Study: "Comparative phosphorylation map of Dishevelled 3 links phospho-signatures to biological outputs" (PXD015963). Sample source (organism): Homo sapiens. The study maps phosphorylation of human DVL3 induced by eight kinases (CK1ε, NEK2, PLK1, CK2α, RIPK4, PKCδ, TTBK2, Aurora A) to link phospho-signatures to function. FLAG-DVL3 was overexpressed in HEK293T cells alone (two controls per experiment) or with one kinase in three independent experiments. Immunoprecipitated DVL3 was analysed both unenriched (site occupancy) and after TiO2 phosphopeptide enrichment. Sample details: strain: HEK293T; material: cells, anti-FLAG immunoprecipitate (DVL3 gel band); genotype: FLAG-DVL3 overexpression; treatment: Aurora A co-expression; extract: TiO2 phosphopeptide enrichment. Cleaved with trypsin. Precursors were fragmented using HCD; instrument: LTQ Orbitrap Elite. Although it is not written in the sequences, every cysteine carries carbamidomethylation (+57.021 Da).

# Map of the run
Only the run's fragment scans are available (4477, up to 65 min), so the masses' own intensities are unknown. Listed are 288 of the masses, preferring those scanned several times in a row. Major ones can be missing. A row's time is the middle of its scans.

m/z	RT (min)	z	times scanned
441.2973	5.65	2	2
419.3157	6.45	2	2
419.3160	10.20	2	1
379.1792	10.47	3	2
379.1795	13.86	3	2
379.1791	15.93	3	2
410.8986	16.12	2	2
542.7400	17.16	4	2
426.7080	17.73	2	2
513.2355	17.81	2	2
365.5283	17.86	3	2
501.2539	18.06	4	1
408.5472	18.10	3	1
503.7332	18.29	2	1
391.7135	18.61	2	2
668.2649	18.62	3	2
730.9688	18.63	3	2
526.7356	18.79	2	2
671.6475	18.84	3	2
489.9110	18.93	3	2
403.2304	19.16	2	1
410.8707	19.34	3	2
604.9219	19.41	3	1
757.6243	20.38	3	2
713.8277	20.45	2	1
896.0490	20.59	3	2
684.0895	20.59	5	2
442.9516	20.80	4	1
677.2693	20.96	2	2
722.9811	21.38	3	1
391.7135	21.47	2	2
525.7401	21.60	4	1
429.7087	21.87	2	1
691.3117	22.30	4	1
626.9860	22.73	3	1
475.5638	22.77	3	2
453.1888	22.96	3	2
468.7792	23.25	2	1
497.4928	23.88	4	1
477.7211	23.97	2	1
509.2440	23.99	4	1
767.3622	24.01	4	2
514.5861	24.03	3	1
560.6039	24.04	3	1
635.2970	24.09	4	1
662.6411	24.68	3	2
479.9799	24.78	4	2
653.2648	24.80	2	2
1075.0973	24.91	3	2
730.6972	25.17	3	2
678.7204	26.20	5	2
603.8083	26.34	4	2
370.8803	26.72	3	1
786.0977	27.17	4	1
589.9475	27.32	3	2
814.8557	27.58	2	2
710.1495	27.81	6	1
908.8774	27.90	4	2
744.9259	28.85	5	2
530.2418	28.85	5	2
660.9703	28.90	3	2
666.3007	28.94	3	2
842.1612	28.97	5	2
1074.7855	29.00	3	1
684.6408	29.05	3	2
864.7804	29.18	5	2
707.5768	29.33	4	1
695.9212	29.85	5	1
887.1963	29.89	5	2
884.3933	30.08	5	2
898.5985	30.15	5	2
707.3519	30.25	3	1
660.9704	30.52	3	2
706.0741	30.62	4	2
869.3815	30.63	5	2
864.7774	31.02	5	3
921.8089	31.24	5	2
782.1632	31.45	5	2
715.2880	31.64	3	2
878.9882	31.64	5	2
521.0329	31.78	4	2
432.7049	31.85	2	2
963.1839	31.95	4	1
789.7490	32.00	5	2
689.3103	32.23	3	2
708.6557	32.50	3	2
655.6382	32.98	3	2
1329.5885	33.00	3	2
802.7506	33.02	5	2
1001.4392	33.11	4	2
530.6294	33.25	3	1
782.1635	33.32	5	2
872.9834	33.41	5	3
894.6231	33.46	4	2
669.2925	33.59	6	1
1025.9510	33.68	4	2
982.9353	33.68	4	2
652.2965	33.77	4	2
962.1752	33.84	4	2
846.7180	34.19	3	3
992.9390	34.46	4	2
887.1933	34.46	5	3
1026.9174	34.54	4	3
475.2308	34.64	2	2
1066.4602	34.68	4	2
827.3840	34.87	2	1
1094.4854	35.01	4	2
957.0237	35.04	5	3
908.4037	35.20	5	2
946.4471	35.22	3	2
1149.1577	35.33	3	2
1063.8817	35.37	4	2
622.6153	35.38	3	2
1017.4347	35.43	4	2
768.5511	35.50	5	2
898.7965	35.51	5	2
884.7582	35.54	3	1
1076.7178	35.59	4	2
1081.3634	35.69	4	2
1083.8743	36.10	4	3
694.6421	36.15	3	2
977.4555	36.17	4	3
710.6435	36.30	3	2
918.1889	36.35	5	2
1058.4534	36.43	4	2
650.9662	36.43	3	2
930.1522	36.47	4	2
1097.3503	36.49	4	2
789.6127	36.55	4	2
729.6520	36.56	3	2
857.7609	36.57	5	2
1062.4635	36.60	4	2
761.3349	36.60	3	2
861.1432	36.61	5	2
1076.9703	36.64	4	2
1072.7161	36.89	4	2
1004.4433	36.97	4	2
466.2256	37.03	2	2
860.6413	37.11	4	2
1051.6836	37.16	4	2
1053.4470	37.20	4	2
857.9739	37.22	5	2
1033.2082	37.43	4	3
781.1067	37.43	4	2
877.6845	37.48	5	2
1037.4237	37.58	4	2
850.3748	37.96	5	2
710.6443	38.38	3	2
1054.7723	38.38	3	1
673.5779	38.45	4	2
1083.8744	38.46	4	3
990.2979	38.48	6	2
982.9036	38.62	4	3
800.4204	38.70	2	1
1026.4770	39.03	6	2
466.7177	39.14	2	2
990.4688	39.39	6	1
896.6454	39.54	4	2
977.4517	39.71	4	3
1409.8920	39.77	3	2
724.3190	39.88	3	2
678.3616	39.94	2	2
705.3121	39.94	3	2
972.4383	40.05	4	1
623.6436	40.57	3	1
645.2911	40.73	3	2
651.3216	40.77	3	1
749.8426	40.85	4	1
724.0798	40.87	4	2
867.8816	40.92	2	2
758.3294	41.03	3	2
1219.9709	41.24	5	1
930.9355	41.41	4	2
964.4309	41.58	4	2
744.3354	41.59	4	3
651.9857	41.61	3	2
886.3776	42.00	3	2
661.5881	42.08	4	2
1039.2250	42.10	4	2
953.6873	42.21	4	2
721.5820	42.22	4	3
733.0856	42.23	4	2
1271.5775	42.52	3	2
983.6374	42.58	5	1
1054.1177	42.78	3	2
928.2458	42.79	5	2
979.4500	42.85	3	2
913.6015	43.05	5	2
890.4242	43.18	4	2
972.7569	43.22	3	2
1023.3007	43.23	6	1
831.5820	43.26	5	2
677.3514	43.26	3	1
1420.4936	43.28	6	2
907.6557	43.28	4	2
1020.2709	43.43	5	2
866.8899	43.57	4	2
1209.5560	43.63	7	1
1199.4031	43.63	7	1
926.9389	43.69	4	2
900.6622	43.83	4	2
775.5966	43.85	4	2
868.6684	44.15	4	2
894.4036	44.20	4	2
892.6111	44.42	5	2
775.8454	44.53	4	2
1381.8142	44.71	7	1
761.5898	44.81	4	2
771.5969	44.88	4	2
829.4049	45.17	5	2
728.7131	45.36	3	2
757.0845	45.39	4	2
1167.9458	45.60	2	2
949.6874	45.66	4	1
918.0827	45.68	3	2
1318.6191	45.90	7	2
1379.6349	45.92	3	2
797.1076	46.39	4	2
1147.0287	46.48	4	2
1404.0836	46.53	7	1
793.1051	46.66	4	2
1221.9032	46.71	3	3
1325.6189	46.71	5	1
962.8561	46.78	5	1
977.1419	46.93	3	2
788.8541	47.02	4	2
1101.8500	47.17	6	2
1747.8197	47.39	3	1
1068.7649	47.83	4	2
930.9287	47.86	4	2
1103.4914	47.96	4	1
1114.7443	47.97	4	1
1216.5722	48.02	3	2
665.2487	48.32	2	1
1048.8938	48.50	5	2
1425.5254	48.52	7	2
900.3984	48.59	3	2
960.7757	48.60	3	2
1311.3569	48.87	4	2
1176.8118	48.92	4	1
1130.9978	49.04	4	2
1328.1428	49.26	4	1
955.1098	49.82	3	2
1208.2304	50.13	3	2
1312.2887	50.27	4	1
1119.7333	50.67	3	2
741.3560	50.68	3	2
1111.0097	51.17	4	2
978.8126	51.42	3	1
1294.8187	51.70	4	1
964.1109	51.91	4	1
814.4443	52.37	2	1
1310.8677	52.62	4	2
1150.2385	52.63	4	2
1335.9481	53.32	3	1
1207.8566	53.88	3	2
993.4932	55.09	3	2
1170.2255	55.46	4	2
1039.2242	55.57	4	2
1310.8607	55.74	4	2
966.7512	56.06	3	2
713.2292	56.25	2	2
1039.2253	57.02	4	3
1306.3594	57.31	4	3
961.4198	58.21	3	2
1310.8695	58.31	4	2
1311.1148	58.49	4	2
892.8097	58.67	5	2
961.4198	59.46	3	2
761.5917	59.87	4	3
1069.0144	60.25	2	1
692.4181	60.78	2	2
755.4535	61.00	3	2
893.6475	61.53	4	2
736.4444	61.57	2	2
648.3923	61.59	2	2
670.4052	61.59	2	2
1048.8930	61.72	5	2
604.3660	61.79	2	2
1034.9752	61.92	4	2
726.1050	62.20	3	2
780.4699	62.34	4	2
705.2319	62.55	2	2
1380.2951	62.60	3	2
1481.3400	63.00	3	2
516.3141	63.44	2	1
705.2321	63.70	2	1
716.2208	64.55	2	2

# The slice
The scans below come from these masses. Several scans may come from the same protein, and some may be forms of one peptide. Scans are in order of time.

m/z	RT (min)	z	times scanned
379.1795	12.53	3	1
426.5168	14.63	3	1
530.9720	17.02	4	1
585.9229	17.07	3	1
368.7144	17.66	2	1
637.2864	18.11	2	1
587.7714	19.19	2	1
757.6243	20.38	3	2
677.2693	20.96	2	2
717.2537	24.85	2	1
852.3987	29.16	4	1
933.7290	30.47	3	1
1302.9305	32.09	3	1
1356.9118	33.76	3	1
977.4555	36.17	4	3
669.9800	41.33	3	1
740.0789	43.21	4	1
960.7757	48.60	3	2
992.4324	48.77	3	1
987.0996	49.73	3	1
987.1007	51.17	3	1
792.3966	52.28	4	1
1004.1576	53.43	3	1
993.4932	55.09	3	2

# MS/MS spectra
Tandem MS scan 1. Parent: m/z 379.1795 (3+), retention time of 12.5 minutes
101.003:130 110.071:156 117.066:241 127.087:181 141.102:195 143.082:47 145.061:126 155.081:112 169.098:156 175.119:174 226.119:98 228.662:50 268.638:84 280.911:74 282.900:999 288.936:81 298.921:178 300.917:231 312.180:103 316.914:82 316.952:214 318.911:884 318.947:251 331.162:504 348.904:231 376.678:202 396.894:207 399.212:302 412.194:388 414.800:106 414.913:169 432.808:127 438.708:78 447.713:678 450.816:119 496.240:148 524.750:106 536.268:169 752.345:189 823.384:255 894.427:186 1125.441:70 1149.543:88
Peaks accounted for: {"imm H": 110.071, "a2": 117.066, "b2": 145.061, "y1": 175.119, "internal-GPA": 226.119, "y4^2": 268.638, "y2": 312.180, "y9^3": 331.162, "y6^2": 376.678, "y3": 399.212, "y7^2": 412.194, "y8-H2O^2": 438.708, "y8^2": 447.713, "y9^2": 496.240, "y10^2": 524.750, "y4": 536.268, "y6": 752.345, "y7": 823.384, "y8": 894.427}
Peptide candidates: {"SGPAASEHSHR": "confident, 99%"}
Protein: Segment polarity protein dishevelled homolog DVL-3 (DVL3, Q92997)

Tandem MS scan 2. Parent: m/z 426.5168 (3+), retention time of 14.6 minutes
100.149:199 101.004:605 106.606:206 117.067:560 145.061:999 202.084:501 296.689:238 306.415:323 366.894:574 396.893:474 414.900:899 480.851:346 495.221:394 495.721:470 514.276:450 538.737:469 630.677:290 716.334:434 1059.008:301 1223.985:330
Peaks accounted for: {"a2": 117.067, "b2": 145.061, "b3": 202.084, "y9^2": 495.221, "y9^2 13C": 495.721, "y4": 514.276, "y10^2": 538.737, "y6": 716.334}
Peptide candidates: {"SGGSGSESDHTTR": "fairly confident, 90%"}
Protein: Segment polarity protein dishevelled homolog DVL-3 (DVL3, Q92997)

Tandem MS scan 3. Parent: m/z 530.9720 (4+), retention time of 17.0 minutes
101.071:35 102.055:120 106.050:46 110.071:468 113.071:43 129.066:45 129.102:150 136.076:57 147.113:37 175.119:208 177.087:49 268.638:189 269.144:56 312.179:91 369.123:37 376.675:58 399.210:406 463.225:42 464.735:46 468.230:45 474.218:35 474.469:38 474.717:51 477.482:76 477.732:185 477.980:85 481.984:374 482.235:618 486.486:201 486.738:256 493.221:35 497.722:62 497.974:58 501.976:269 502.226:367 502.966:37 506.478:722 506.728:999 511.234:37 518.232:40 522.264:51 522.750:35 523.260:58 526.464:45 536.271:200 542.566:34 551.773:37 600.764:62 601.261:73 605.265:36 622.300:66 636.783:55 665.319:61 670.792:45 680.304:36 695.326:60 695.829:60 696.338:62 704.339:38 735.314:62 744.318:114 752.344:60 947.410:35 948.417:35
Against scan 1, this peptide measures about 985.34 Da heavier. Recurring here: scan 1's y1, y2, y3, y4, y4^2, y6 and y6^2.
Peaks accounted for: {"a1": 102.055, "imm H": 110.071, "y1": 175.119, "y4^2": 268.638, "y2": 312.179, "y6^2": 376.675, "y3": 399.210, "parent-H3PO4^4": 506.478, "parent-H3PO4^4 13C": 506.728, "b5-H3PO4": 523.260, "parent-H2O^4": 526.464, "y4": 536.271, "b11-H3PO4^2": 600.764, "b11-H3PO4^2 13C": 601.261, "y5": 665.319, "y6-NH3": 735.314, "b14-H3PO4^2": 744.318, "y6": 752.344}
Peptide candidates: {"ERAPS[Phospho]ERS[Phospho]GPAASEHSHR": "confident, 99%"}
Protein: Segment polarity protein dishevelled homolog DVL-3 (DVL3, Q92997)

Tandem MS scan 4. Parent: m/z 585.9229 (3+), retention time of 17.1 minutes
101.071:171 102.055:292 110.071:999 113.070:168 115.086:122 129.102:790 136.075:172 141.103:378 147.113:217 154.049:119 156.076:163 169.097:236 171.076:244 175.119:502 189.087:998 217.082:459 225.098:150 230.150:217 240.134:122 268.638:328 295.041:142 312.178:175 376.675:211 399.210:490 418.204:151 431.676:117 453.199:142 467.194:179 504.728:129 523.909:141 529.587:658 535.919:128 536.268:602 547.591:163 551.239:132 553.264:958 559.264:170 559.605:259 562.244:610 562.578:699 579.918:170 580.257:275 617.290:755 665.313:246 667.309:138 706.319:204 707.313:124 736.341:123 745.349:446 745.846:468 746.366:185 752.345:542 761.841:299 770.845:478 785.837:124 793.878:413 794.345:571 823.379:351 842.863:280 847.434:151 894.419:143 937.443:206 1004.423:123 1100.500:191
Relative to scan 3, this peptide measures about 365.11 Da lighter. Recurring here: that scan's y1, y2, y3, y4, y4^2, y5, y6 and y6^2.
Peaks accounted for: {"imm E": 102.055, "imm H": 110.071, "a2": 141.103, "b2": 169.097, "y1": 175.119, "internal-SE-CO": 189.087, "internal-SE": 217.082, "internal-HS": 225.098, "internal-PAA": 240.134, "y4^2": 268.638, "y2": 312.178, "y6^2": 376.675, "y3": 399.210, "b9-H3PO4^2": 418.204, "b8^2": 431.676, "b9^2": 467.194, "y4": 536.268, "parent-H3PO4^3": 553.264, "y11-H3PO4^2": 559.264, "y15^3": 562.244, "y15^3 13C": 562.578, "parent-H2O^3": 579.918, "parent-H2O^3 13C": 580.257, "y5": 665.313, "y14-H3PO4^2": 745.349, "y14-H3PO4^2 13C": 745.846, "y6": 752.345, "y15-H3PO4^2": 793.878, "y7": 823.379, "y15^2": 842.863, "y8": 894.419, "b10": 1004.423}
Peptide candidates: {"APSERS[Phospho]GPAASEHSHR": "fairly confident, 95%"}
Protein: Segment polarity protein dishevelled homolog DVL-3 (DVL3, Q92997)

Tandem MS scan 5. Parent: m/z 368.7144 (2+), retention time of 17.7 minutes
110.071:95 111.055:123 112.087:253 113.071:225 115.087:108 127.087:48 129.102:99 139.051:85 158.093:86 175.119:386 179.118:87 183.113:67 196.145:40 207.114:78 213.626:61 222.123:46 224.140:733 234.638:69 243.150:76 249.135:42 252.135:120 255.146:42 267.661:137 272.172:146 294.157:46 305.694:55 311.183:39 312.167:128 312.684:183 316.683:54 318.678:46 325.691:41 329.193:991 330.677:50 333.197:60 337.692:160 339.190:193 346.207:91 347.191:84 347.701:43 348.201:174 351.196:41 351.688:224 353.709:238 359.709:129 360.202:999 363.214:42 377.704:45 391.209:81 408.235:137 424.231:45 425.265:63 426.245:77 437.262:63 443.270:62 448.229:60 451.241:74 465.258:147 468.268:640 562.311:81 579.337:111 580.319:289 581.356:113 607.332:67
Peaks accounted for: {"imm R-NH3": 112.087, "y1-NH3": 158.093, "y1": 175.119, "y4^2": 213.626, "internal-PGP": 252.135, "y2-NH3": 255.146, "y2": 272.172, "b3-NH3": 294.157, "b3": 311.183, "y3-NH3": 312.167, "y3": 329.193, "parent-H2O^2": 359.709, "parent-NH3^2": 360.202, "b4-NH3": 391.209, "b4": 408.235, "y4": 426.245, "a5": 437.262, "b5-NH3": 448.229, "b5": 465.258, "b6": 562.311, "y6": 580.319}
Peptide candidates: {"RPGPGPR": "fairly confident, 90%"}
Protein: Probable G-protein coupled receptor 153 (GPR153, Q6NV75)

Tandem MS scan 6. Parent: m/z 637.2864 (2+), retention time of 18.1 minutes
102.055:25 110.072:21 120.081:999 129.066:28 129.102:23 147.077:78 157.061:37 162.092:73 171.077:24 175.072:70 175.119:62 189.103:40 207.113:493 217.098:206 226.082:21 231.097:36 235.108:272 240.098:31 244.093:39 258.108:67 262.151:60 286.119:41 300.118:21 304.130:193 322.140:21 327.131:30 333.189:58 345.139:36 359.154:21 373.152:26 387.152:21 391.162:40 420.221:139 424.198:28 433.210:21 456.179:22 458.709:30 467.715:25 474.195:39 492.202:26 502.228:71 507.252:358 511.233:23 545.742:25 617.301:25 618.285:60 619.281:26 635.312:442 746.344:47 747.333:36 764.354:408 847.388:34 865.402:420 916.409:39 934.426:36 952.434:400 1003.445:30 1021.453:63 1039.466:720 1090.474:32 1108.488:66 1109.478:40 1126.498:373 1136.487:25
Peaks accounted for: {"imm E": 102.055, "imm F": 120.081, "internal-SS-CO": 147.077, "internal-SS-H2O": 157.061, "internal-SS": 175.072, "y1": 175.119, "a2": 207.113, "b2-H2O": 217.098, "internal-TE": 231.097, "b2": 235.108, "internal-EQ-H2O": 240.098, "internal-EQ": 258.108, "y2": 262.151, "b3-H2O": 304.130, "b3": 322.140, "internal-EQS-H2O": 327.131, "y3": 333.189, "internal-EQS": 345.139, "internal-TEQ": 359.154, "b4-H2O": 391.162, "y4": 420.221, "y8-H2O^2": 424.198, "y9-H2O^2": 467.715, "y5": 507.252, "y10-H2O^2": 511.233, "y6-H2O": 617.301, "y6-NH3": 618.285, "y6": 635.312, "y7-H2O": 746.344, "y7-NH3": 747.333, "y7": 764.354, "y8-H2O": 847.388, "y8": 865.402, "y9-H2O": 934.426, "y9": 952.434, "y10-H2O": 1021.453, "y10": 1039.466, "y11-H2O": 1108.488, "y11-NH3": 1109.478, "y11": 1126.498}
Peptide candidates: {"FSSSTEQSSASR": "confident, 99%"}
Protein: Segment polarity protein dishevelled homolog DVL-3 (DVL3, Q92997) (or a close relative)

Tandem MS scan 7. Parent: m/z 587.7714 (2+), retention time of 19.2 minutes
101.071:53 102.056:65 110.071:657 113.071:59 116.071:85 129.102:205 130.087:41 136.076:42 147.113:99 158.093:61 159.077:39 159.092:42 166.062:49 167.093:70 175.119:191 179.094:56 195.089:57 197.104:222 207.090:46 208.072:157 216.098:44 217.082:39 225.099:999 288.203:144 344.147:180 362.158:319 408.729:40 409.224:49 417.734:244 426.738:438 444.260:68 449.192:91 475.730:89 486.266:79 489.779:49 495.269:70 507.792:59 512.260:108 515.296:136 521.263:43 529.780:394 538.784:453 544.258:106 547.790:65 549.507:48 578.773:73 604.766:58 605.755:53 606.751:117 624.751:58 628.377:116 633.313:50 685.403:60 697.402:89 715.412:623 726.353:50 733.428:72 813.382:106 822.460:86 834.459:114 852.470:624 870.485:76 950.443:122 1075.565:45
Peaks accounted for: {"imm H": 110.071, "y1-NH3": 158.093, "internal-AS": 159.077, "y1": 175.119, "a2": 197.104, "b2-H2O": 207.090, "b2": 225.099, "y2": 288.203, "b3-H2O": 344.147, "b3": 362.158, "y8-H3PO4^2": 426.738, "y4-H3PO4": 444.260, "b4": 449.192, "y8^2": 475.730, "y9-H3PO4^2": 495.269, "y5-H3PO4": 515.296, "parent-H3PO4^2": 538.784, "y9^2": 544.258, "parent-H2O^2": 578.773, "y6-H3PO4": 628.377, "b6": 633.313, "y7-H3PO4": 715.412, "y6": 726.353, "y7": 813.382, "y8-H3PO4": 852.470, "y8": 950.443}
Peptide candidates: {"SHHSLASS[Phospho]LR": "leaning, 70%", "SHHSLAS[Phospho]SLR": "doubtful, 30%"}
Protein: Segment polarity protein dishevelled homolog DVL-3 (DVL3, Q92997)

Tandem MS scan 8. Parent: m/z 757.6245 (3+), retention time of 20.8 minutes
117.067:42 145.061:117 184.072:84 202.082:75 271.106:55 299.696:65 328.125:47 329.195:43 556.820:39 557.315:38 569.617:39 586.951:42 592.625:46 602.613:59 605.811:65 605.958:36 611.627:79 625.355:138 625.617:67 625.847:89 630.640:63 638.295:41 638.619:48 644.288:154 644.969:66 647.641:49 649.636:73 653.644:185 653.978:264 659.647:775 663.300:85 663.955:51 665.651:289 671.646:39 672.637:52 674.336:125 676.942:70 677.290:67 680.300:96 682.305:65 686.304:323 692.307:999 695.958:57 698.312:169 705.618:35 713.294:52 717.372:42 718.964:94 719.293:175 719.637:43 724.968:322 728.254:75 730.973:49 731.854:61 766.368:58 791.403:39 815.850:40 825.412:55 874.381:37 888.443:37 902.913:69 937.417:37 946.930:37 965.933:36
Peaks accounted for: {"a2": 117.067, "b2": 145.061, "b3-H2O": 184.072, "b3": 202.082, "b4-H3PO4": 271.106, "y5^2": 299.696, "b5-H3PO4": 328.125, "y3": 329.195, "y10-H3PO4^2": 556.820, "y10^2": 605.811, "y11-H3PO4^2": 625.355, "y11^2": 674.336, "parent-H3PO4^3": 724.968, "y12^2": 731.854, "y13-H3PO4^2": 766.368, "y16-H3PO4^2": 902.913}
Peptide candidates: {"SGGS[Phospho]GSES[Phospho]DHTTRSS[Phospho]LRGPR": "doubtful, 25%", "SGGS[Phospho]GSES[Phospho]DHTTRS[Phospho]SLRGPR": "doubtful, 15%", "SGGS[Phospho]GSES[Phospho]DHT[Phospho]TRSSLRGPR": "doubtful, 15%", "SGGS[Phospho]GSES[Phospho]DHTT[Phospho]RSSLRGPR": "doubtful, 10%"}
Protein: Segment polarity protein dishevelled homolog DVL-3 (DVL3, Q92997), if the peptide is right

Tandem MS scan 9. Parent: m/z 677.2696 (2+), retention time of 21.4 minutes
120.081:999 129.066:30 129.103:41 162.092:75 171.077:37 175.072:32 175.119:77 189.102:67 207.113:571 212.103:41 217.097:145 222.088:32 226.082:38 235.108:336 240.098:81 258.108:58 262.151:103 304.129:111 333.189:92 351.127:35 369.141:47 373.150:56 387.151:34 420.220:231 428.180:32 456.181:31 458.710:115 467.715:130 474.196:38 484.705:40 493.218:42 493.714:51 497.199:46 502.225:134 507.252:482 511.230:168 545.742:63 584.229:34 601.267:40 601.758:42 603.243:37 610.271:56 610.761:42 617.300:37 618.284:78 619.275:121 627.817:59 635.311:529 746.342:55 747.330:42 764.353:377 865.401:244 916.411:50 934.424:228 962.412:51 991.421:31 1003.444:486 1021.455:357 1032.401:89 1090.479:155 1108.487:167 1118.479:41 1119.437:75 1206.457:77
Compared with scan 6, the neutral mass is about 79.97 Da heavier. Recurring here: scan 6's y1, y2, y3, y4, y5, y6, y7 and y8. Moved by the same mass: scan 6's y9 to 1032.401, y10 to 1119.437, y11 to 1206.457.
Peaks accounted for: {"imm F": 120.081, "internal-SS": 175.072, "y1": 175.119, "a2": 207.113, "b2-H2O": 217.097, "b2": 235.108, "internal-EQ-H2O": 240.098, "internal-EQ": 258.108, "y2": 262.151, "b3-H2O": 304.129, "y3": 333.189, "y4": 420.220, "y9-H3PO4^2": 467.715, "y5": 507.252, "y10-H3PO4^2": 511.230, "y6-H2O": 617.300, "y6-NH3": 618.284, "y6": 635.311, "y7-H2O": 746.342, "y7-NH3": 747.330, "y7": 764.353, "y8": 865.401, "y9-H3PO4": 934.424, "y10-H3PO4": 1021.455, "y9": 1032.401, "y11-H3PO4": 1108.487, "y10": 1119.437, "y11": 1206.457}
Peptide candidates: {"FSSS[Phospho]TEQSSASR": "confident, 99%"}
Protein: Segment polarity protein dishevelled homolog DVL-3 (DVL3, Q92997) (or a close relative)

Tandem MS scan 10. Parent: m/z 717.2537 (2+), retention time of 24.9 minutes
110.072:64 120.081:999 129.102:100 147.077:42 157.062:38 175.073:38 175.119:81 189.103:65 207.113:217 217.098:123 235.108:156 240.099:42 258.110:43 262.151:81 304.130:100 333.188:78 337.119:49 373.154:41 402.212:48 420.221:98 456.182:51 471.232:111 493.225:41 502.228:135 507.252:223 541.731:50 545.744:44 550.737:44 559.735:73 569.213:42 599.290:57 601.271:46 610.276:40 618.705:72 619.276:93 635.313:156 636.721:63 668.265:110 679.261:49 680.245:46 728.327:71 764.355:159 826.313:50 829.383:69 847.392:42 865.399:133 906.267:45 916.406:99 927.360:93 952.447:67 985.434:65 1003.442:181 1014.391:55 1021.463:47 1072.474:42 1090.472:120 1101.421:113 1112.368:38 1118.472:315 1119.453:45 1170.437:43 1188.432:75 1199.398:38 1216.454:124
Relative to scan 9, the neutral mass is about 79.97 Da heavier. Shared peaks include that scan's b2, y1, y2, y3, y4, y5, y6 and y7. Moved by the same mass: scan 9's y9 to 1112.368, y10 to 1199.398.
Peaks accounted for: {"imm F": 120.081, "internal-SS-CO": 147.077, "internal-SS-H2O": 157.062, "internal-SS": 175.073, "y1": 175.119, "a2": 207.113, "b2-H2O": 217.098, "b2": 235.108, "internal-EQ-H2O": 240.099, "internal-EQ": 258.110, "y2": 262.151, "b3-H2O": 304.130, "y3": 333.188, "y4-H2O": 402.212, "y4": 420.221, "y5": 507.252, "y6": 635.313, "parent-H3PO4^2": 668.265, "y7": 764.355, "y8-H3PO4": 847.392, "y8-H2O": 927.360, "y9-H3PO4": 1014.391, "y10-H3PO4": 1101.421, "y9": 1112.368, "y10": 1199.398}
Peptide candidates: {"FSSS[Phospho]T[Phospho]EQSSASR": "tentative, 60%", "FSS[Phospho]S[Phospho]TEQSSASR": "doubtful, 20%", "FSS[Phospho]ST[Phospho]EQSSASR": "doubtful, 10%"}
Protein: Segment polarity protein dishevelled homolog DVL-3 (DVL3, Q92997) (or a close relative)

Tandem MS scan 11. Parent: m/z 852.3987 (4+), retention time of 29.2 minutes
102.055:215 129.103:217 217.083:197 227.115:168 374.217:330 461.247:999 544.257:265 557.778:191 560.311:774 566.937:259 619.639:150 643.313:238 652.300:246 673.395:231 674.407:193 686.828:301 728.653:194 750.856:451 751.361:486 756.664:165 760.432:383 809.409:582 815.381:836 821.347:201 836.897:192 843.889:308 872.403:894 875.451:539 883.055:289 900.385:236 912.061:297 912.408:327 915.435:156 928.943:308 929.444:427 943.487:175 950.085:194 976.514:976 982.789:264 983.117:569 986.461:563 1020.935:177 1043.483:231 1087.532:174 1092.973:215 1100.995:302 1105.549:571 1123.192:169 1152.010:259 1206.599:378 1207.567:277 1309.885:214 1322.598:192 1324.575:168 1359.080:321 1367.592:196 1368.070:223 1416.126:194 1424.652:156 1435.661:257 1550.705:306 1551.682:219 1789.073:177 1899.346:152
Peaks accounted for: {"imm E": 102.055, "internal-DT": 217.083, "b2-NH3": 227.115, "y3": 374.217, "y4": 461.247, "b10^2": 557.778, "y5": 560.311, "b18^3": 619.639, "b13^2": 643.313, "y12-H2O^2": 652.300, "y6": 673.395, "b14^2": 686.828, "b15^2": 750.856, "b15^2 13C": 751.361, "y7": 760.432, "b7": 809.409, "b16^2": 815.381, "b17^2": 872.403, "y8": 875.451, "b25^3": 883.055, "b26^3": 912.061, "y26^3": 912.408, "b18^2": 928.943, "b18^2 13C": 929.444, "y9": 976.514, "b28^3": 982.789, "b28^3 13C": 983.117, "b19^2": 986.461, "b20^2": 1043.483, "y10-H2O": 1087.532, "b21^2": 1100.995, "y10": 1105.549, "y11": 1206.599, "b26-NH3^2": 1359.080, "b26^2": 1367.592, "y13": 1435.661, "y14": 1550.705}
Peptide candidates: {"SRPPSFHPHAGGGSQENLDNDTETDSLVSAQR": "confident, 99%"}
Protein: Segment polarity protein dishevelled homolog DVL-3 (DVL3, Q92997)

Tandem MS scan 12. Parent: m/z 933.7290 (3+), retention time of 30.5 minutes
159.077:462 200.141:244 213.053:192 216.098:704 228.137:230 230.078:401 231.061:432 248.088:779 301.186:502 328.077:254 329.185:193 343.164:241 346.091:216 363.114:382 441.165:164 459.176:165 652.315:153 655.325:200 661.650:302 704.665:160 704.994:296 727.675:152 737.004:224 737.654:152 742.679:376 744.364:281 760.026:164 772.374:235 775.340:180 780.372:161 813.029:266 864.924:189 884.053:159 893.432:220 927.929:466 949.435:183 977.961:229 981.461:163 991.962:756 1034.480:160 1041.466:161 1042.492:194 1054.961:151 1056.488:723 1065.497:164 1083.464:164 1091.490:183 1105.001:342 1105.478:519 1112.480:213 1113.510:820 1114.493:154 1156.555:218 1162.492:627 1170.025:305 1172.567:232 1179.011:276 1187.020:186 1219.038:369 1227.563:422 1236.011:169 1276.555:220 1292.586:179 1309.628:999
Peaks accounted for: {"b2": 159.077, "internal-NL-CO": 200.141, "b3": 216.098, "internal-NL": 228.137, "y2-H2O": 230.078, "y2-NH3": 231.061, "y2": 248.088, "a4": 301.186, "b4": 329.185, "internal-NLD": 343.164, "y3-NH3": 346.091, "y3": 363.114, "y4-NH3": 459.176, "b13^2": 655.325, "b8": 744.364, "b15^2": 772.374, "b18^2": 864.924, "b19^2": 893.432, "b20-H3PO4^2": 927.929, "b21-H3PO4^2": 991.962, "b22-H3PO4^2": 1056.488, "b22^2": 1105.478, "b23-H3PO4^2": 1113.510, "b23^2": 1162.492, "b12": 1172.567, "y23-H3PO4^2": 1187.020, "b24^2": 1219.038, "b25-H3PO4^2": 1227.563, "y23^2": 1236.011, "b25^2": 1276.555, "b13": 1309.628}
Peptide candidates: {"TGGIGDSRPPSFHPHAGGGS[Phospho]QENLDND": "confident, 99%"}
Protein: Segment polarity protein dishevelled homolog DVL-3 (DVL3, Q92997)

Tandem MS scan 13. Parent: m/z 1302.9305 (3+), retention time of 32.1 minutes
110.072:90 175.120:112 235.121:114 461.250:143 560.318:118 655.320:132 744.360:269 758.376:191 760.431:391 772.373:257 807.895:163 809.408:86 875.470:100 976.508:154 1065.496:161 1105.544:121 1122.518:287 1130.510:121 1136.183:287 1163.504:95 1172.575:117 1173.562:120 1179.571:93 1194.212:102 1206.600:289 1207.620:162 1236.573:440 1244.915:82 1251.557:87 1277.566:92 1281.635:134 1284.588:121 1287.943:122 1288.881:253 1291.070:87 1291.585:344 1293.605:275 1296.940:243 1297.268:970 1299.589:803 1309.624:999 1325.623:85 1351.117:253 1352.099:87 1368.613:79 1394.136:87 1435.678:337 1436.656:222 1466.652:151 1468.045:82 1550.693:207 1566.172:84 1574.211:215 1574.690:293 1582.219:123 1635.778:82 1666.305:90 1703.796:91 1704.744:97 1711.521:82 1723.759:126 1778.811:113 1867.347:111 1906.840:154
Compared with scan 11, the neutral mass is about 500.20 Da heavier. Shared peaks include that scan's y5, y7, y8, y9, y10, y11, y13 and y14. Shifted by that mass, divided by the ion's charge: that scan's b7 to 1309.624 (b13 here), b10^2 to 807.895 (b16^2 here), b16^2 to 1065.496 (b22^2 here), b17^2 to 1122.518 (b23^2 here), b19^2 to 1236.573 (b25^2 here).
Peaks accounted for: {"imm H": 110.072, "y1": 175.120, "internal-HP": 235.121, "y4": 461.250, "y5": 560.318, "b13^2": 655.320, "b8": 744.360, "y7": 760.431, "b15^2": 772.373, "b16^2": 807.895, "y8": 875.470, "y9": 976.508, "b22^2": 1065.496, "y10": 1105.544, "b23^2": 1122.518, "b12": 1172.575, "y11": 1206.600, "b25^2": 1236.573, "a13": 1281.635, "b26-H2O^2": 1284.588, "y25-NH3^2": 1291.070, "b26^2": 1293.605, "parent-H2O^3": 1296.940, "parent-NH3^3": 1297.268, "y25^2": 1299.589, "b13": 1309.624, "b27^2": 1351.117, "y13": 1435.678, "y14": 1550.693, "b31^2": 1574.211, "y30^2": 1582.219, "y32^2": 1703.796, "b34^2": 1723.759, "y17": 1906.840}
Peptide candidates: {"TGGIGDSRPPSFHPHAGGGSQENLDNDTETDSLVSAQR": "confident, 99%"}
Protein: Segment polarity protein dishevelled homolog DVL-3 (DVL3, Q92997)

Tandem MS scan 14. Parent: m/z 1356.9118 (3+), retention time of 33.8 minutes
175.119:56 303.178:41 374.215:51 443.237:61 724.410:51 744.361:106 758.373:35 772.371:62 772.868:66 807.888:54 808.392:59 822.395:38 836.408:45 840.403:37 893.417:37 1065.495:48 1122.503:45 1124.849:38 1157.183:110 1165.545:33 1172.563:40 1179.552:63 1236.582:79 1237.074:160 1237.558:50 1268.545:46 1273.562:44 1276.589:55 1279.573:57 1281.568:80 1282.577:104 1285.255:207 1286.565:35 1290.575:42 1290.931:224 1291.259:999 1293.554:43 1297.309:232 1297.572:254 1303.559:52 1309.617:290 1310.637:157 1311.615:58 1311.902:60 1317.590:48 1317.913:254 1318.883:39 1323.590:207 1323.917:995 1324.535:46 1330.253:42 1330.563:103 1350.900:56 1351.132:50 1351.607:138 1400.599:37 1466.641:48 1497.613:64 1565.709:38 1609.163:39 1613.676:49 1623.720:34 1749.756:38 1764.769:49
Peaks accounted for: {"y1": 175.119, "y2": 303.178, "y3": 374.215, "y4-H3PO4": 443.237, "b8": 744.361, "b15^2": 772.371, "b15^2 13C": 772.868, "b16^2": 807.888, "b16^2 13C": 808.392, "y7-H3PO4": 822.395, "b17^2": 836.408, "b19^2": 893.417, "b22^2": 1065.495, "b23^2": 1122.503, "b12": 1172.563, "b25^2": 1236.582, "b25^2 13C": 1237.074, "y11-H3PO4": 1268.545, "y36^3": 1303.559, "b13": 1309.617, "parent-H3PO4^3": 1323.590, "parent-H3PO4^3 13C": 1323.917, "y25-H3PO4^2": 1330.563, "y13-H3PO4": 1497.613, "y29^2": 1613.676}
Peptide candidates: {"TGGIGDSRPPSFHPHAGGGSQENLDNDTETDS[Phospho]LVS[Phospho]AQR with an M+2 precursor": "doubtful, 35%", "TGGIGDSRPPSFHPHAGGGSQENLDNDTET[Phospho]DSLVS[Phospho]AQR with an M+2 precursor": "doubtful, 25%", "TGGIGDSRPPSFHPHAGGGSQENLDNDT[Phospho]ETDSLVS[Phospho]AQR with an M+2 precursor": "doubtful, 20%"}
Protein: Segment polarity protein dishevelled homolog DVL-3 (DVL3, Q92997), if the peptide is right

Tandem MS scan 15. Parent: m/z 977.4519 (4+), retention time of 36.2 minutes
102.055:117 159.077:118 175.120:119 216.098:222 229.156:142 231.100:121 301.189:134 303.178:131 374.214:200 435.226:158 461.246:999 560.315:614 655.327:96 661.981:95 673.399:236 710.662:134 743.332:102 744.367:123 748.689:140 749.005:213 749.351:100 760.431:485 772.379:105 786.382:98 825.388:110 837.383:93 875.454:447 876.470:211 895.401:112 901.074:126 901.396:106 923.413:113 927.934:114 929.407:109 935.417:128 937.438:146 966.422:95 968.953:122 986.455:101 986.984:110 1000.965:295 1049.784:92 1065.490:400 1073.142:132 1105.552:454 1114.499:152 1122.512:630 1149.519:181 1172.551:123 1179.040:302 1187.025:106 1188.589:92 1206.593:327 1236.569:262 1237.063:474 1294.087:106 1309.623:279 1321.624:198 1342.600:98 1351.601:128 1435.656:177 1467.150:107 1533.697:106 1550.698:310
Same neutral mass as scan 13, at another charge, but 4 min later. Shared peaks include that scan's y4, y5, y7, y8, y10, y11, y13 and y14.
Peaks accounted for: {"imm E": 102.055, "b2": 159.077, "y1": 175.120, "b3": 216.098, "y2": 303.178, "y3": 374.214, "y4": 461.246, "y5": 560.315, "b13^2": 655.327, "y6": 673.399, "b22^3": 710.662, "b8": 744.367, "b23^3": 748.689, "y7": 760.431, "b15^2": 772.379, "b24^3": 786.382, "y8": 875.454, "b27^3": 901.074, "b20-H2O^2": 927.934, "b21^2": 1000.965, "b31^3": 1049.784, "b22^2": 1065.490, "y10": 1105.552, "b23^2": 1122.512, "b34^3": 1149.519, "b12": 1172.551, "b24^2": 1179.040, "y11-H2O": 1188.589, "y11": 1206.593, "b25^2": 1236.569, "b25^2 13C": 1237.063, "b13": 1309.623, "y12": 1321.624, "b27-NH3^2": 1342.600, "y13": 1435.656, "y29^2": 1533.697, "y14": 1550.698}
Peptide candidates: {"TGGIGDSRPPSFHPHAGGGSQENLDNDTETDSLVSAQR": "confident, 99%"}
Protein: Segment polarity protein dishevelled homolog DVL-3 (DVL3, Q92997)

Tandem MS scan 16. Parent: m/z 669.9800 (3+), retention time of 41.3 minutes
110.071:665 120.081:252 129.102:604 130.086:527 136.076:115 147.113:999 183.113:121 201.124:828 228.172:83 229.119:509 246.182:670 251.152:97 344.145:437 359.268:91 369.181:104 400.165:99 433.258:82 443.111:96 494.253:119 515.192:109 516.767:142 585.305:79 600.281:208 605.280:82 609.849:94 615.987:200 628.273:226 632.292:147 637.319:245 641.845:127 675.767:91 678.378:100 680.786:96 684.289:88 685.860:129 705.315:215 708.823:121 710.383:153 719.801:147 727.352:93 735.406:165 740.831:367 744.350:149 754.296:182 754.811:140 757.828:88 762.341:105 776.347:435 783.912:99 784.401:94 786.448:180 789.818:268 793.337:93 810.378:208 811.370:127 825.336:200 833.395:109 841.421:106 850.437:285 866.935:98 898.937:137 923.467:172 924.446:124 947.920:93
Peaks accounted for: {"imm H": 110.071, "imm F": 120.081, "y1-H2O": 129.102, "y1-NH3": 130.086, "y1": 147.113, "a2": 201.124, "y2-H2O": 228.172, "b2": 229.119, "y2": 246.182, "internal-HL": 251.152, "b3": 344.145, "y3": 359.268, "internal-DFH": 400.165, "y9^2": 494.253, "internal-DDFH": 515.192, "y11-H3PO4^2": 585.305, "a5": 600.281, "b5": 628.273, "parent-H3PO4^3": 637.319, "y12-H3PO4^2": 641.845, "b11^2": 680.786, "b12-H3PO4^2": 705.315, "y13-H3PO4^2": 710.383, "b13-H3PO4^2": 740.831, "b12^2": 754.296, "b14-H3PO4^2": 776.347, "y14-H3PO4^2": 783.912, "b13^2": 789.818, "b7-H3PO4": 810.378, "b14^2": 825.336, "y15-H3PO4^2": 841.421, "y8": 850.437, "y16-H3PO4^2": 898.937, "b8-H3PO4": 923.467, "y16^2": 947.920}
Peptide candidates: {"LDDFHLS[Phospho]IHSDM[Oxidation]AAIVK": "confident, 98%"}
Protein: Segment polarity protein dishevelled homolog DVL-3 (DVL3, Q92997)

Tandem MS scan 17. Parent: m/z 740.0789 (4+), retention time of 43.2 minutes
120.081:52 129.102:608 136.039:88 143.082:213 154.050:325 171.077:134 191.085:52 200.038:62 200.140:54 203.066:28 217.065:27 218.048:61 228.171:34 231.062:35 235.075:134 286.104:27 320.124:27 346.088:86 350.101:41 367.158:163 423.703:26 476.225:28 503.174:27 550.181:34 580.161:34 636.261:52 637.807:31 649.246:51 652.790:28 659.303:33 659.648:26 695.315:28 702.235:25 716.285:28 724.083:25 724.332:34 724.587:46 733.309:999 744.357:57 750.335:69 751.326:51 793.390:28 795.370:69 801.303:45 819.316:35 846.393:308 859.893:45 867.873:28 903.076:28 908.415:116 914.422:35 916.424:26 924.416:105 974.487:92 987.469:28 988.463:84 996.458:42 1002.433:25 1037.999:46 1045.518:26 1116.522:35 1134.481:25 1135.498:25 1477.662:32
Peaks accounted for: {"imm F": 120.081, "b2-CH4SO": 171.077, "internal-AK": 200.140, "internal-SD": 203.066, "b2-H2O": 217.065, "internal-VK": 228.171, "internal-DD": 231.062, "b2": 235.075, "b3-CH4SO": 286.104, "internal-DFG": 320.124, "internal-DDD": 346.088, "b3": 350.101, "y6^2": 367.158, "y7^2": 423.703, "y4": 476.225, "b5": 580.161, "y5": 636.261, "y11^2": 637.807, "y12^2": 695.315, "y6-NH3": 716.285, "parent-CH4SO^4": 724.083, "parent-CH4SO^4 13C": 724.332, "parent-CH4SO^4 13C2": 724.587, "y6": 733.309, "y20^3": 744.357, "y21^3": 793.390, "y14^2": 795.370, "b8-CH4SO": 819.316, "y7": 846.393, "y15^2": 859.893, "y24^3": 908.415, "y16^2": 924.416, "y8": 974.487, "y17^2": 988.463, "y18^2": 1037.999, "y9": 1045.518}
Peptide candidates: {"SM[Oxidation]DDDFGVVKEEISDDNAKLPCFN[Ammonia-loss]GR": "leaning, 70%"}
Protein: Segment polarity protein dishevelled homolog DVL-3 (DVL3, Q92997), if the peptide is right

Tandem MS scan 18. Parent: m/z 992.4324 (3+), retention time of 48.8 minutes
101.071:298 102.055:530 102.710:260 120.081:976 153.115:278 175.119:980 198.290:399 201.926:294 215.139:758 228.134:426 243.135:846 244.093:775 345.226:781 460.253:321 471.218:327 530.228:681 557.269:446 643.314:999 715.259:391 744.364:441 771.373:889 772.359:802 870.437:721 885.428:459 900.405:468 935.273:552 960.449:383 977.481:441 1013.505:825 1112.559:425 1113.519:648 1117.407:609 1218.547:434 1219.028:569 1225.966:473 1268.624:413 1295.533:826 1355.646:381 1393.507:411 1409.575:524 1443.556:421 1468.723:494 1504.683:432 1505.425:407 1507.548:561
Peaks accounted for: {"imm Q": 101.071, "imm E": 102.055, "imm F": 120.081, "y1": 175.119, "a2": 215.139, "internal-QV": 228.134, "b2": 243.135, "internal-NE": 244.093, "y3": 345.226, "y4": 460.253, "internal-QVNE": 471.218, "internal-PGDM[Oxidation]L": 530.228, "y5-H2O": 557.269, "internal-PGDM[Oxidation]LL": 643.314, "a7": 744.364, "b7": 772.359, "b8": 885.428, "b9": 1013.505, "b10": 1112.559, "y9": 1117.407, "y11-H3PO4": 1295.533, "b12": 1355.646, "y11": 1393.507, "y12-H3PO4": 1409.575, "y12-CH4SO": 1443.556, "b13": 1468.723, "y12": 1507.548}
Peptide candidates: {"IEPGDM[Oxidation]LLQVNEINFENM[Oxidation]S[Phospho]NDDAVR": "fairly confident, 95%"}
Protein: Segment polarity protein dishevelled homolog DVL-3 (DVL3, Q92997)

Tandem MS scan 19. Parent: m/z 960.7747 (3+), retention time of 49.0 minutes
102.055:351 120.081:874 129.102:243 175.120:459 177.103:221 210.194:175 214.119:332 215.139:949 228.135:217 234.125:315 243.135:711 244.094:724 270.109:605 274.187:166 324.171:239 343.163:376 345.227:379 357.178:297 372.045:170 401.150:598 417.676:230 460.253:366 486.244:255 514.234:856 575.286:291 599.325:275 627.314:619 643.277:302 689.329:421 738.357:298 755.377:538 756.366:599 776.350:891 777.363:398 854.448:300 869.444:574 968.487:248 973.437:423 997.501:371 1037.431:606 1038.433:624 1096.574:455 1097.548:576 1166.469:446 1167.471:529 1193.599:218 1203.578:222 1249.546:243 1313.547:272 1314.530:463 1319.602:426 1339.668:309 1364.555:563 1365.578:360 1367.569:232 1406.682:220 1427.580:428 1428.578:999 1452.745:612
Peaks accounted for: {"imm E": 102.055, "imm F": 120.081, "y1": 175.120, "internal-VN": 214.119, "a2": 215.139, "internal-QV": 228.135, "b2": 243.135, "internal-NE": 244.094, "internal-PGD": 270.109, "y2": 274.187, "internal-VNE": 343.163, "y3": 345.227, "internal-NEI": 357.178, "internal-PGDM": 401.150, "y4": 460.253, "internal-PGDML": 514.234, "y5": 575.286, "b6": 643.277, "y6": 689.329, "b7-H2O": 738.357, "b7": 756.366, "y7": 776.350, "b8": 869.444, "b9": 997.501, "y9": 1038.433, "b10": 1096.574, "y10": 1167.471, "b11-NH3": 1193.599, "y11": 1314.530, "y23^2": 1319.602, "b12": 1339.668, "y12": 1428.578, "b13": 1452.745}
Peptide candidates: {"IEPGDMLLQVNEINFEN[Deamidated]M[Oxidation]SNDDAVR": "tentative, 45%", "IEPGDMLLQVNEIN[Deamidated]FENM[Oxidation]SNDDAVR": "tentative, 40%", "IEPGDMLLQVNEINFENM[Oxidation]SNDDAVR with an M+1 precursor": "doubtful, 10%"}
Protein: Segment polarity protein dishevelled homolog DVL-3 (DVL3, Q92997)

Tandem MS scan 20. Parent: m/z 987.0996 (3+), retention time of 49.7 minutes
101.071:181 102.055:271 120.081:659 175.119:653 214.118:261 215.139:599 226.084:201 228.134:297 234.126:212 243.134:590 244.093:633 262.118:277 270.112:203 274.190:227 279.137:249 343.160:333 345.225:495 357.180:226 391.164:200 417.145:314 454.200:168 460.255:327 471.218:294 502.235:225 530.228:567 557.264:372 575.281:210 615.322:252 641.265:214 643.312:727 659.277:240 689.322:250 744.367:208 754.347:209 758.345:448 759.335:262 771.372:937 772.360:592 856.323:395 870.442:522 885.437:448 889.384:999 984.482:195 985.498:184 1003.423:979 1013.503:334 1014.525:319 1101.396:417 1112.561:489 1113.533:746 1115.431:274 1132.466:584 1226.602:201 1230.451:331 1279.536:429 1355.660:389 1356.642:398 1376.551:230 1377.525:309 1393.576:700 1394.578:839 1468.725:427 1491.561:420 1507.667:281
Against scan 18, this peptide measures about 16.00 Da lighter. Recurring here: scan 18's b8, b9, b10, b12, b13, y1, y3 and y4. Moved by the same mass: that scan's y9 to 1101.396, y11 to 1377.525, y12 to 1491.561.
Peaks accounted for: {"imm Q": 101.071, "imm E": 102.055, "imm F": 120.081, "y1": 175.119, "internal-VN": 214.118, "a2": 215.139, "internal-NE-H2O": 226.084, "internal-QV": 228.134, "internal-NF-CO": 234.126, "b2": 243.134, "internal-NE": 244.093, "internal-NF": 262.118, "internal-PGD": 270.112, "y2": 274.190, "y5-H2O^2": 279.137, "internal-VNE": 343.160, "y3": 345.225, "internal-NEI": 357.180, "internal-NFE": 391.164, "internal-PGDM[Oxidation]": 417.145, "y4": 460.255, "internal-QVNE": 471.218, "internal-PGDM[Oxidation]L": 530.228, "y5-H2O": 557.264, "y5": 575.281, "b6-H2O": 641.265, "internal-PGDM[Oxidation]LL": 643.312, "b6": 659.277, "y6": 689.322, "a7": 744.367, "b7-H2O": 754.347, "y7-H3PO4": 758.345, "b7": 772.360, "y7": 856.323, "b8": 885.437, "y8-H3PO4": 889.384, "y9-H3PO4": 1003.423, "b9": 1013.503, "y9": 1101.396, "b10": 1112.561, "y10-H3PO4": 1132.466, "b11": 1226.602, "y10": 1230.451, "y11-H3PO4": 1279.536, "b12": 1355.660, "y11": 1377.525, "y12-H3PO4": 1393.576, "y12-H3PO4 13C": 1394.578, "b13": 1468.725, "y12": 1491.561}
Peptide candidates: {"IEPGDM[Oxidation]LLQVNEINFENMS[Phospho]NDDAVR": "confident, 98%"}
Protein: Segment polarity protein dishevelled homolog DVL-3 (DVL3, Q92997)

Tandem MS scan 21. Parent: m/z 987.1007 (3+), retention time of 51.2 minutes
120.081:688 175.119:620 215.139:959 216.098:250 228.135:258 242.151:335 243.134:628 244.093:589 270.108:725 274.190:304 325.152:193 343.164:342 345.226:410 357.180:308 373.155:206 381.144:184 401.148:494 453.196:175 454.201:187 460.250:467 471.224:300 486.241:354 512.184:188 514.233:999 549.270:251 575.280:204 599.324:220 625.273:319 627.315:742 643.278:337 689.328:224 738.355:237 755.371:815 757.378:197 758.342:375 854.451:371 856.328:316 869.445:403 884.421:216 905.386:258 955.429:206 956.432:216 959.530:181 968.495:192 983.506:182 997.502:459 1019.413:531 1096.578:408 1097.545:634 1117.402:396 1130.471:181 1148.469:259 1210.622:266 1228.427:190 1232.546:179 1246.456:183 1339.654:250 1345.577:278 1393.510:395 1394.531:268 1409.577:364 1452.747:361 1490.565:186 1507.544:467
The same precursor as scan 20. A modification may sit on another residue here, which would move the fragments between the two sites. Recurring here: scan 20's b2, y1, y2, y3, y4, y5, y6 and y7.
Peaks accounted for: {"imm F": 120.081, "y1": 175.119, "a2": 215.139, "internal-NE-CO": 216.098, "internal-QV": 228.135, "internal-LQ": 242.151, "b2": 243.134, "internal-NE": 244.093, "internal-PGD": 270.108, "y2": 274.190, "internal-VNE-H2O": 325.152, "internal-VNE": 343.164, "y3": 345.226, "internal-NEI": 357.180, "internal-PGDM": 401.148, "y8-H3PO4^2": 453.196, "y4": 460.250, "internal-QVNE": 471.224, "internal-PGDML": 514.233, "y5": 575.280, "b6-H2O": 625.273, "internal-PGDMLL": 627.315, "b6": 643.278, "y6": 689.328, "b7-H2O": 738.355, "y7-H3PO4": 758.342, "y7": 856.328, "b8": 869.445, "y8-H3PO4": 905.386, "b9": 997.502, "y9-H3PO4": 1019.413, "b10": 1096.578, "y9": 1117.402, "y10-H3PO4": 1148.469, "b11": 1210.622, "y10-H2O": 1228.427, "y10": 1246.456, "b12": 1339.654, "y11": 1393.510, "y12-H3PO4": 1409.577, "b13": 1452.747, "y12": 1507.544}
Peptide candidates: {"IEPGDMLLQVNEINFENM[Oxidation]S[Phospho]NDDAVR": "confident, 99%"}
Protein: Segment polarity protein dishevelled homolog DVL-3 (DVL3, Q92997)

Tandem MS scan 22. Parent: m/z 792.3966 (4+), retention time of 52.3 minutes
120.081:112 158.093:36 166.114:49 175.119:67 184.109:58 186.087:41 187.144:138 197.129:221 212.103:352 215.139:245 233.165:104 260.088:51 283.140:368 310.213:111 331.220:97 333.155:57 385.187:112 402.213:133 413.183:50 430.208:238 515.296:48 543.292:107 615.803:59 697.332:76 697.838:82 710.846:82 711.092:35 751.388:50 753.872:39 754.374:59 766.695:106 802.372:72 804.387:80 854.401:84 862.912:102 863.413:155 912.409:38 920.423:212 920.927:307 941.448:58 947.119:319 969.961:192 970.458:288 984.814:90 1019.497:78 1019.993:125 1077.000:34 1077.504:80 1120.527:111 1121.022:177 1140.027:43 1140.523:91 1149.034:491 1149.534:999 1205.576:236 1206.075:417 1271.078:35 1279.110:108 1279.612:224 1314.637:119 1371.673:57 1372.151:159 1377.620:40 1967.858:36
Peaks accounted for: {"imm F": 120.081, "y1-NH3": 158.093, "y2^2": 166.114, "y1": 175.119, "internal-PN-CO": 184.109, "internal-NA": 186.087, "a2": 187.144, "b2-H2O": 197.129, "internal-PN": 212.103, "b2": 215.139, "internal-GSD": 260.088, "internal-PNA": 283.140, "b3-H2O": 310.213, "y2": 331.220, "internal-NAF": 333.155, "internal-PNAF": 430.208, "internal-PNAFI": 543.292, "y10^2": 615.803, "y11^2": 697.332, "y11^2 13C": 697.838, "y6": 751.388, "y12^2": 753.872, "y12^2 13C": 754.374, "y13-NH3^2": 854.401, "y13^2": 862.912, "y13^2 13C": 863.413, "y14^2": 920.423, "y14^2 13C": 920.927, "y24^3": 947.119, "y15^2": 969.961, "y15^2 13C": 970.458, "y25^3": 984.814, "y16^2": 1019.497, "y16^2 13C": 1019.993, "y17^2": 1077.000, "y17^2 13C": 1077.504, "y18^2": 1120.527, "y18^2 13C": 1121.022, "y19-H2O^2": 1140.027, "y19-NH3^2": 1140.523, "y19^2": 1149.034, "y19^2 13C": 1149.534, "y20^2": 1205.576, "y20^2 13C": 1206.075, "y21^2": 1279.110, "y21^2 13C": 1279.612, "y22^2": 1314.637}
Peptide candidates: {"ITIPNAFIGSDVVDW[Dioxidation]LYHNVEGFTDRR": "fairly confident, 90%"}
Protein: Segment polarity protein dishevelled homolog DVL-3 (DVL3, Q92997)

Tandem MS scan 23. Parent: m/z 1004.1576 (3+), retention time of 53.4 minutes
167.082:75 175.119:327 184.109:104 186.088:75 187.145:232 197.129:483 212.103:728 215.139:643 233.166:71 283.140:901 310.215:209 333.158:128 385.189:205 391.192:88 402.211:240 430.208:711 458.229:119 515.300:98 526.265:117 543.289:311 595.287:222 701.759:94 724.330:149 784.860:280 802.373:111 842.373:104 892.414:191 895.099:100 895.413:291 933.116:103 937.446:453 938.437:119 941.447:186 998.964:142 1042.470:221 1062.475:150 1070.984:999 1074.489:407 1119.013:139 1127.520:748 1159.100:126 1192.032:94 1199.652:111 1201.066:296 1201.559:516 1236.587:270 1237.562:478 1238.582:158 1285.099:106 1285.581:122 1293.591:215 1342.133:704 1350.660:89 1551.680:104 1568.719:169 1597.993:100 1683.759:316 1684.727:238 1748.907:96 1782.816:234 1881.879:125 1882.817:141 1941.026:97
Compared with scan 22, this peptide measures about 156.11 Da lighter. The peaks in common include scan 22's b2 and y1. Shifted by that mass, divided by the ion's charge: that scan's y6 to 595.287 (y5 here), y13^2 to 784.860 (y12^2 here), y14^2 to 842.373 (y13^2 here), y16^2 to 941.447 (y15^2 here), y17^2 to 998.964 (y16^2 here).
Peaks accounted for: {"y1": 175.119, "internal-PN-CO": 184.109, "internal-NA": 186.088, "a2": 187.145, "b2-H2O": 197.129, "internal-PN": 212.103, "b2": 215.139, "internal-PNA": 283.140, "b3-H2O": 310.215, "internal-NAF": 333.158, "y3": 391.192, "internal-PNAF": 430.208, "y5": 595.287, "y6": 724.330, "y12^2": 784.860, "y13^2": 842.373, "y8": 937.446, "y15^2": 941.447, "y16^2": 998.964, "y17^2": 1042.470, "y18-NH3^2": 1062.475, "y18^2": 1070.984, "y9": 1074.489, "y19-NH3^2": 1119.013, "y19^2": 1127.520, "y20-H2O^2": 1192.032, "y20^2": 1201.066, "y20^2 13C": 1201.559, "y21^2": 1236.587, "y10": 1237.562, "y22-NH3^2": 1285.099, "y22^2": 1293.591, "y23^2": 1342.133, "y11": 1350.660, "y12-NH3": 1551.680, "y12": 1568.719, "y13": 1683.759, "y14": 1782.816, "y15": 1881.879}
Peptide candidates: {"ITIPNAFIGSDVVDW[Dioxidation]LYHNVEGFTDR": "fairly confident, 90%"}
Protein: Segment polarity protein dishevelled homolog DVL-3 (DVL3, Q92997)

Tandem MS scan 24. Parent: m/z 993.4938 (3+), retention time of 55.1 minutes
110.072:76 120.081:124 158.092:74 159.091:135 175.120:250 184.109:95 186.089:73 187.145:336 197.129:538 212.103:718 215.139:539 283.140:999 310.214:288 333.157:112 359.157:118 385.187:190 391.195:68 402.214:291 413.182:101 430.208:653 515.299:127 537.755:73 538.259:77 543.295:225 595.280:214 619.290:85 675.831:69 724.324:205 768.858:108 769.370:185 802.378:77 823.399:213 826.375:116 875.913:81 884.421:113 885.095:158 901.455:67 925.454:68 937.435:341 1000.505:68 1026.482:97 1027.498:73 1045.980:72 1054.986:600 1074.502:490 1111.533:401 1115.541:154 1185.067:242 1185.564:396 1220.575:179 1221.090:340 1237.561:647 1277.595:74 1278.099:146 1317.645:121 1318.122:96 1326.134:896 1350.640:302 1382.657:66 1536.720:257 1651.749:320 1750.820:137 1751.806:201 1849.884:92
Against scan 23, this peptide measures about 31.99 Da lighter. Shared peaks include scan 23's y1, y3, y5, y6, y8, y9, y10 and y11. Shifted by that mass, divided by the ion's charge: that scan's y12 to 1536.720, y12^2 to 768.858, y13 to 1651.749, y13^2 to 826.375, y14 to 1750.820.
Peaks accounted for: {"imm H": 110.072, "imm F": 120.081, "y1-NH3": 158.092, "imm W": 159.091, "y1": 175.120, "internal-PN-CO": 184.109, "internal-NA": 186.089, "a2": 187.145, "b2-H2O": 197.129, "internal-PN": 212.103, "b2": 215.139, "internal-PNA": 283.140, "b3-H2O": 310.214, "internal-NAF": 333.157, "internal-GSDV": 359.157, "y3": 391.195, "internal-PNAF": 430.208, "y9^2": 537.755, "y4": 538.259, "internal-PNAFI": 543.295, "y5": 595.280, "y10^2": 619.290, "y11^2": 675.831, "y6": 724.324, "y12^2": 768.858, "y7": 823.399, "y13^2": 826.375, "y14^2": 875.913, "y23^3": 884.421, "y15^2": 925.454, "y8": 937.435, "y17^2": 1026.482, "y18-H2O^2": 1045.980, "y18^2": 1054.986, "y9": 1074.502, "y19^2": 1111.533, "y20^2": 1185.067, "y20^2 13C": 1185.564, "y21^2": 1220.575, "b22^2": 1221.090, "y10": 1237.561, "y22^2": 1277.595, "y22^2 13C": 1278.099, "y23^2": 1326.134, "y11": 1350.640, "y24^2": 1382.657, "y12": 1536.720, "y13": 1651.749, "y14": 1750.820, "y15": 1849.884}
Peptide candidates: {"ITIPNAFIGSDVVDWLYHNVEGFTDR": "confident, 99%"}
Protein: Segment polarity protein dishevelled homolog DVL-3 (DVL3, Q92997)

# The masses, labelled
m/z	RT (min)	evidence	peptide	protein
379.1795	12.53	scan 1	SGPAASEHSHR	DVL3
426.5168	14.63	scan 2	SGGSGSESDHTTR	DVL3
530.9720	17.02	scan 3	ERAPS[Phospho]ERS[Phospho]GPAASEHSHR	DVL3
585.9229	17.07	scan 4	APSERS[Phospho]GPAASEHSHR	DVL3
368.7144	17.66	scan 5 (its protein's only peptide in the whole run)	RPGPGPR	GPR153 (rests on one peptide)
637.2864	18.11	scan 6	FSSSTEQSSASR	DVL3 (or a close relative)
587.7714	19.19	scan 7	SHHSLASS[Phospho]LR (site uncertain)	DVL3
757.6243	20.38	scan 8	SGGS[Phospho]GSES[Phospho]DHTTRSS[Phospho]LRGPR (only a guess)	DVL3, if the peptide is right
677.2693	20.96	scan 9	FSSS[Phospho]TEQSSASR	DVL3 (or a close relative)
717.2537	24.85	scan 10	FSSS[Phospho]T[Phospho]EQSSASR (site uncertain)	DVL3 (or a close relative)
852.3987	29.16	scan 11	SRPPSFHPHAGGGSQENLDNDTETDSLVSAQR	DVL3
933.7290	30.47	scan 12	TGGIGDSRPPSFHPHAGGGS[Phospho]QENLDND	DVL3
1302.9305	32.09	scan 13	TGGIGDSRPPSFHPHAGGGSQENLDNDTETDSLVSAQR	DVL3
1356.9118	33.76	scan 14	TGGIGDSRPPSFHPHAGGGSQENLDNDTETDS[Phospho]LVS[Phospho]AQR with an M+2 precursor (only a guess)	DVL3, if the peptide is right
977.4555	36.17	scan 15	TGGIGDSRPPSFHPHAGGGSQENLDNDTETDSLVSAQR	DVL3
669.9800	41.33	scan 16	LDDFHLS[Phospho]IHSDM[Oxidation]AAIVK	DVL3
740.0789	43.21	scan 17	SM[Oxidation]DDDFGVVKEEISDDNAKLPCFN[Ammonia-loss]GR (uncertain)	DVL3, if the peptide is right
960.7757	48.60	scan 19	IEPGDMLLQVNEINFEN[Deamidated]M[Oxidation]SNDDAVR (modification uncertain)	DVL3
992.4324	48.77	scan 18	IEPGDM[Oxidation]LLQVNEINFENM[Oxidation]S[Phospho]NDDAVR	DVL3
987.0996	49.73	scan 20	IEPGDM[Oxidation]LLQVNEINFENMS[Phospho]NDDAVR	DVL3
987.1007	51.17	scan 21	IEPGDMLLQVNEINFENM[Oxidation]S[Phospho]NDDAVR	DVL3
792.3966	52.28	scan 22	ITIPNAFIGSDVVDW[Dioxidation]LYHNVEGFTDRR	DVL3
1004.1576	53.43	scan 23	ITIPNAFIGSDVVDW[Dioxidation]LYHNVEGFTDR	DVL3
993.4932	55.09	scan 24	ITIPNAFIGSDVVDWLYHNVEGFTDR	DVL3

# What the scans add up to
- Scans 1, 2, 3, 4, 6, 7, 9, 10, 11, 12, 13, 15, 16, 18, 19, 20, 21, 22, 23 and 24: 13 peptides of Segment polarity protein dishevelled homolog DVL-3 (DVL3, Q92997). These scans cover residues 106-143, 201-212, 293-317, 401-417, 436-462, 598-610 and 618-645 of its 716 residues. 1 of the peptides could also come from a close relative. Scans 8, 14 and 17 may belong here too.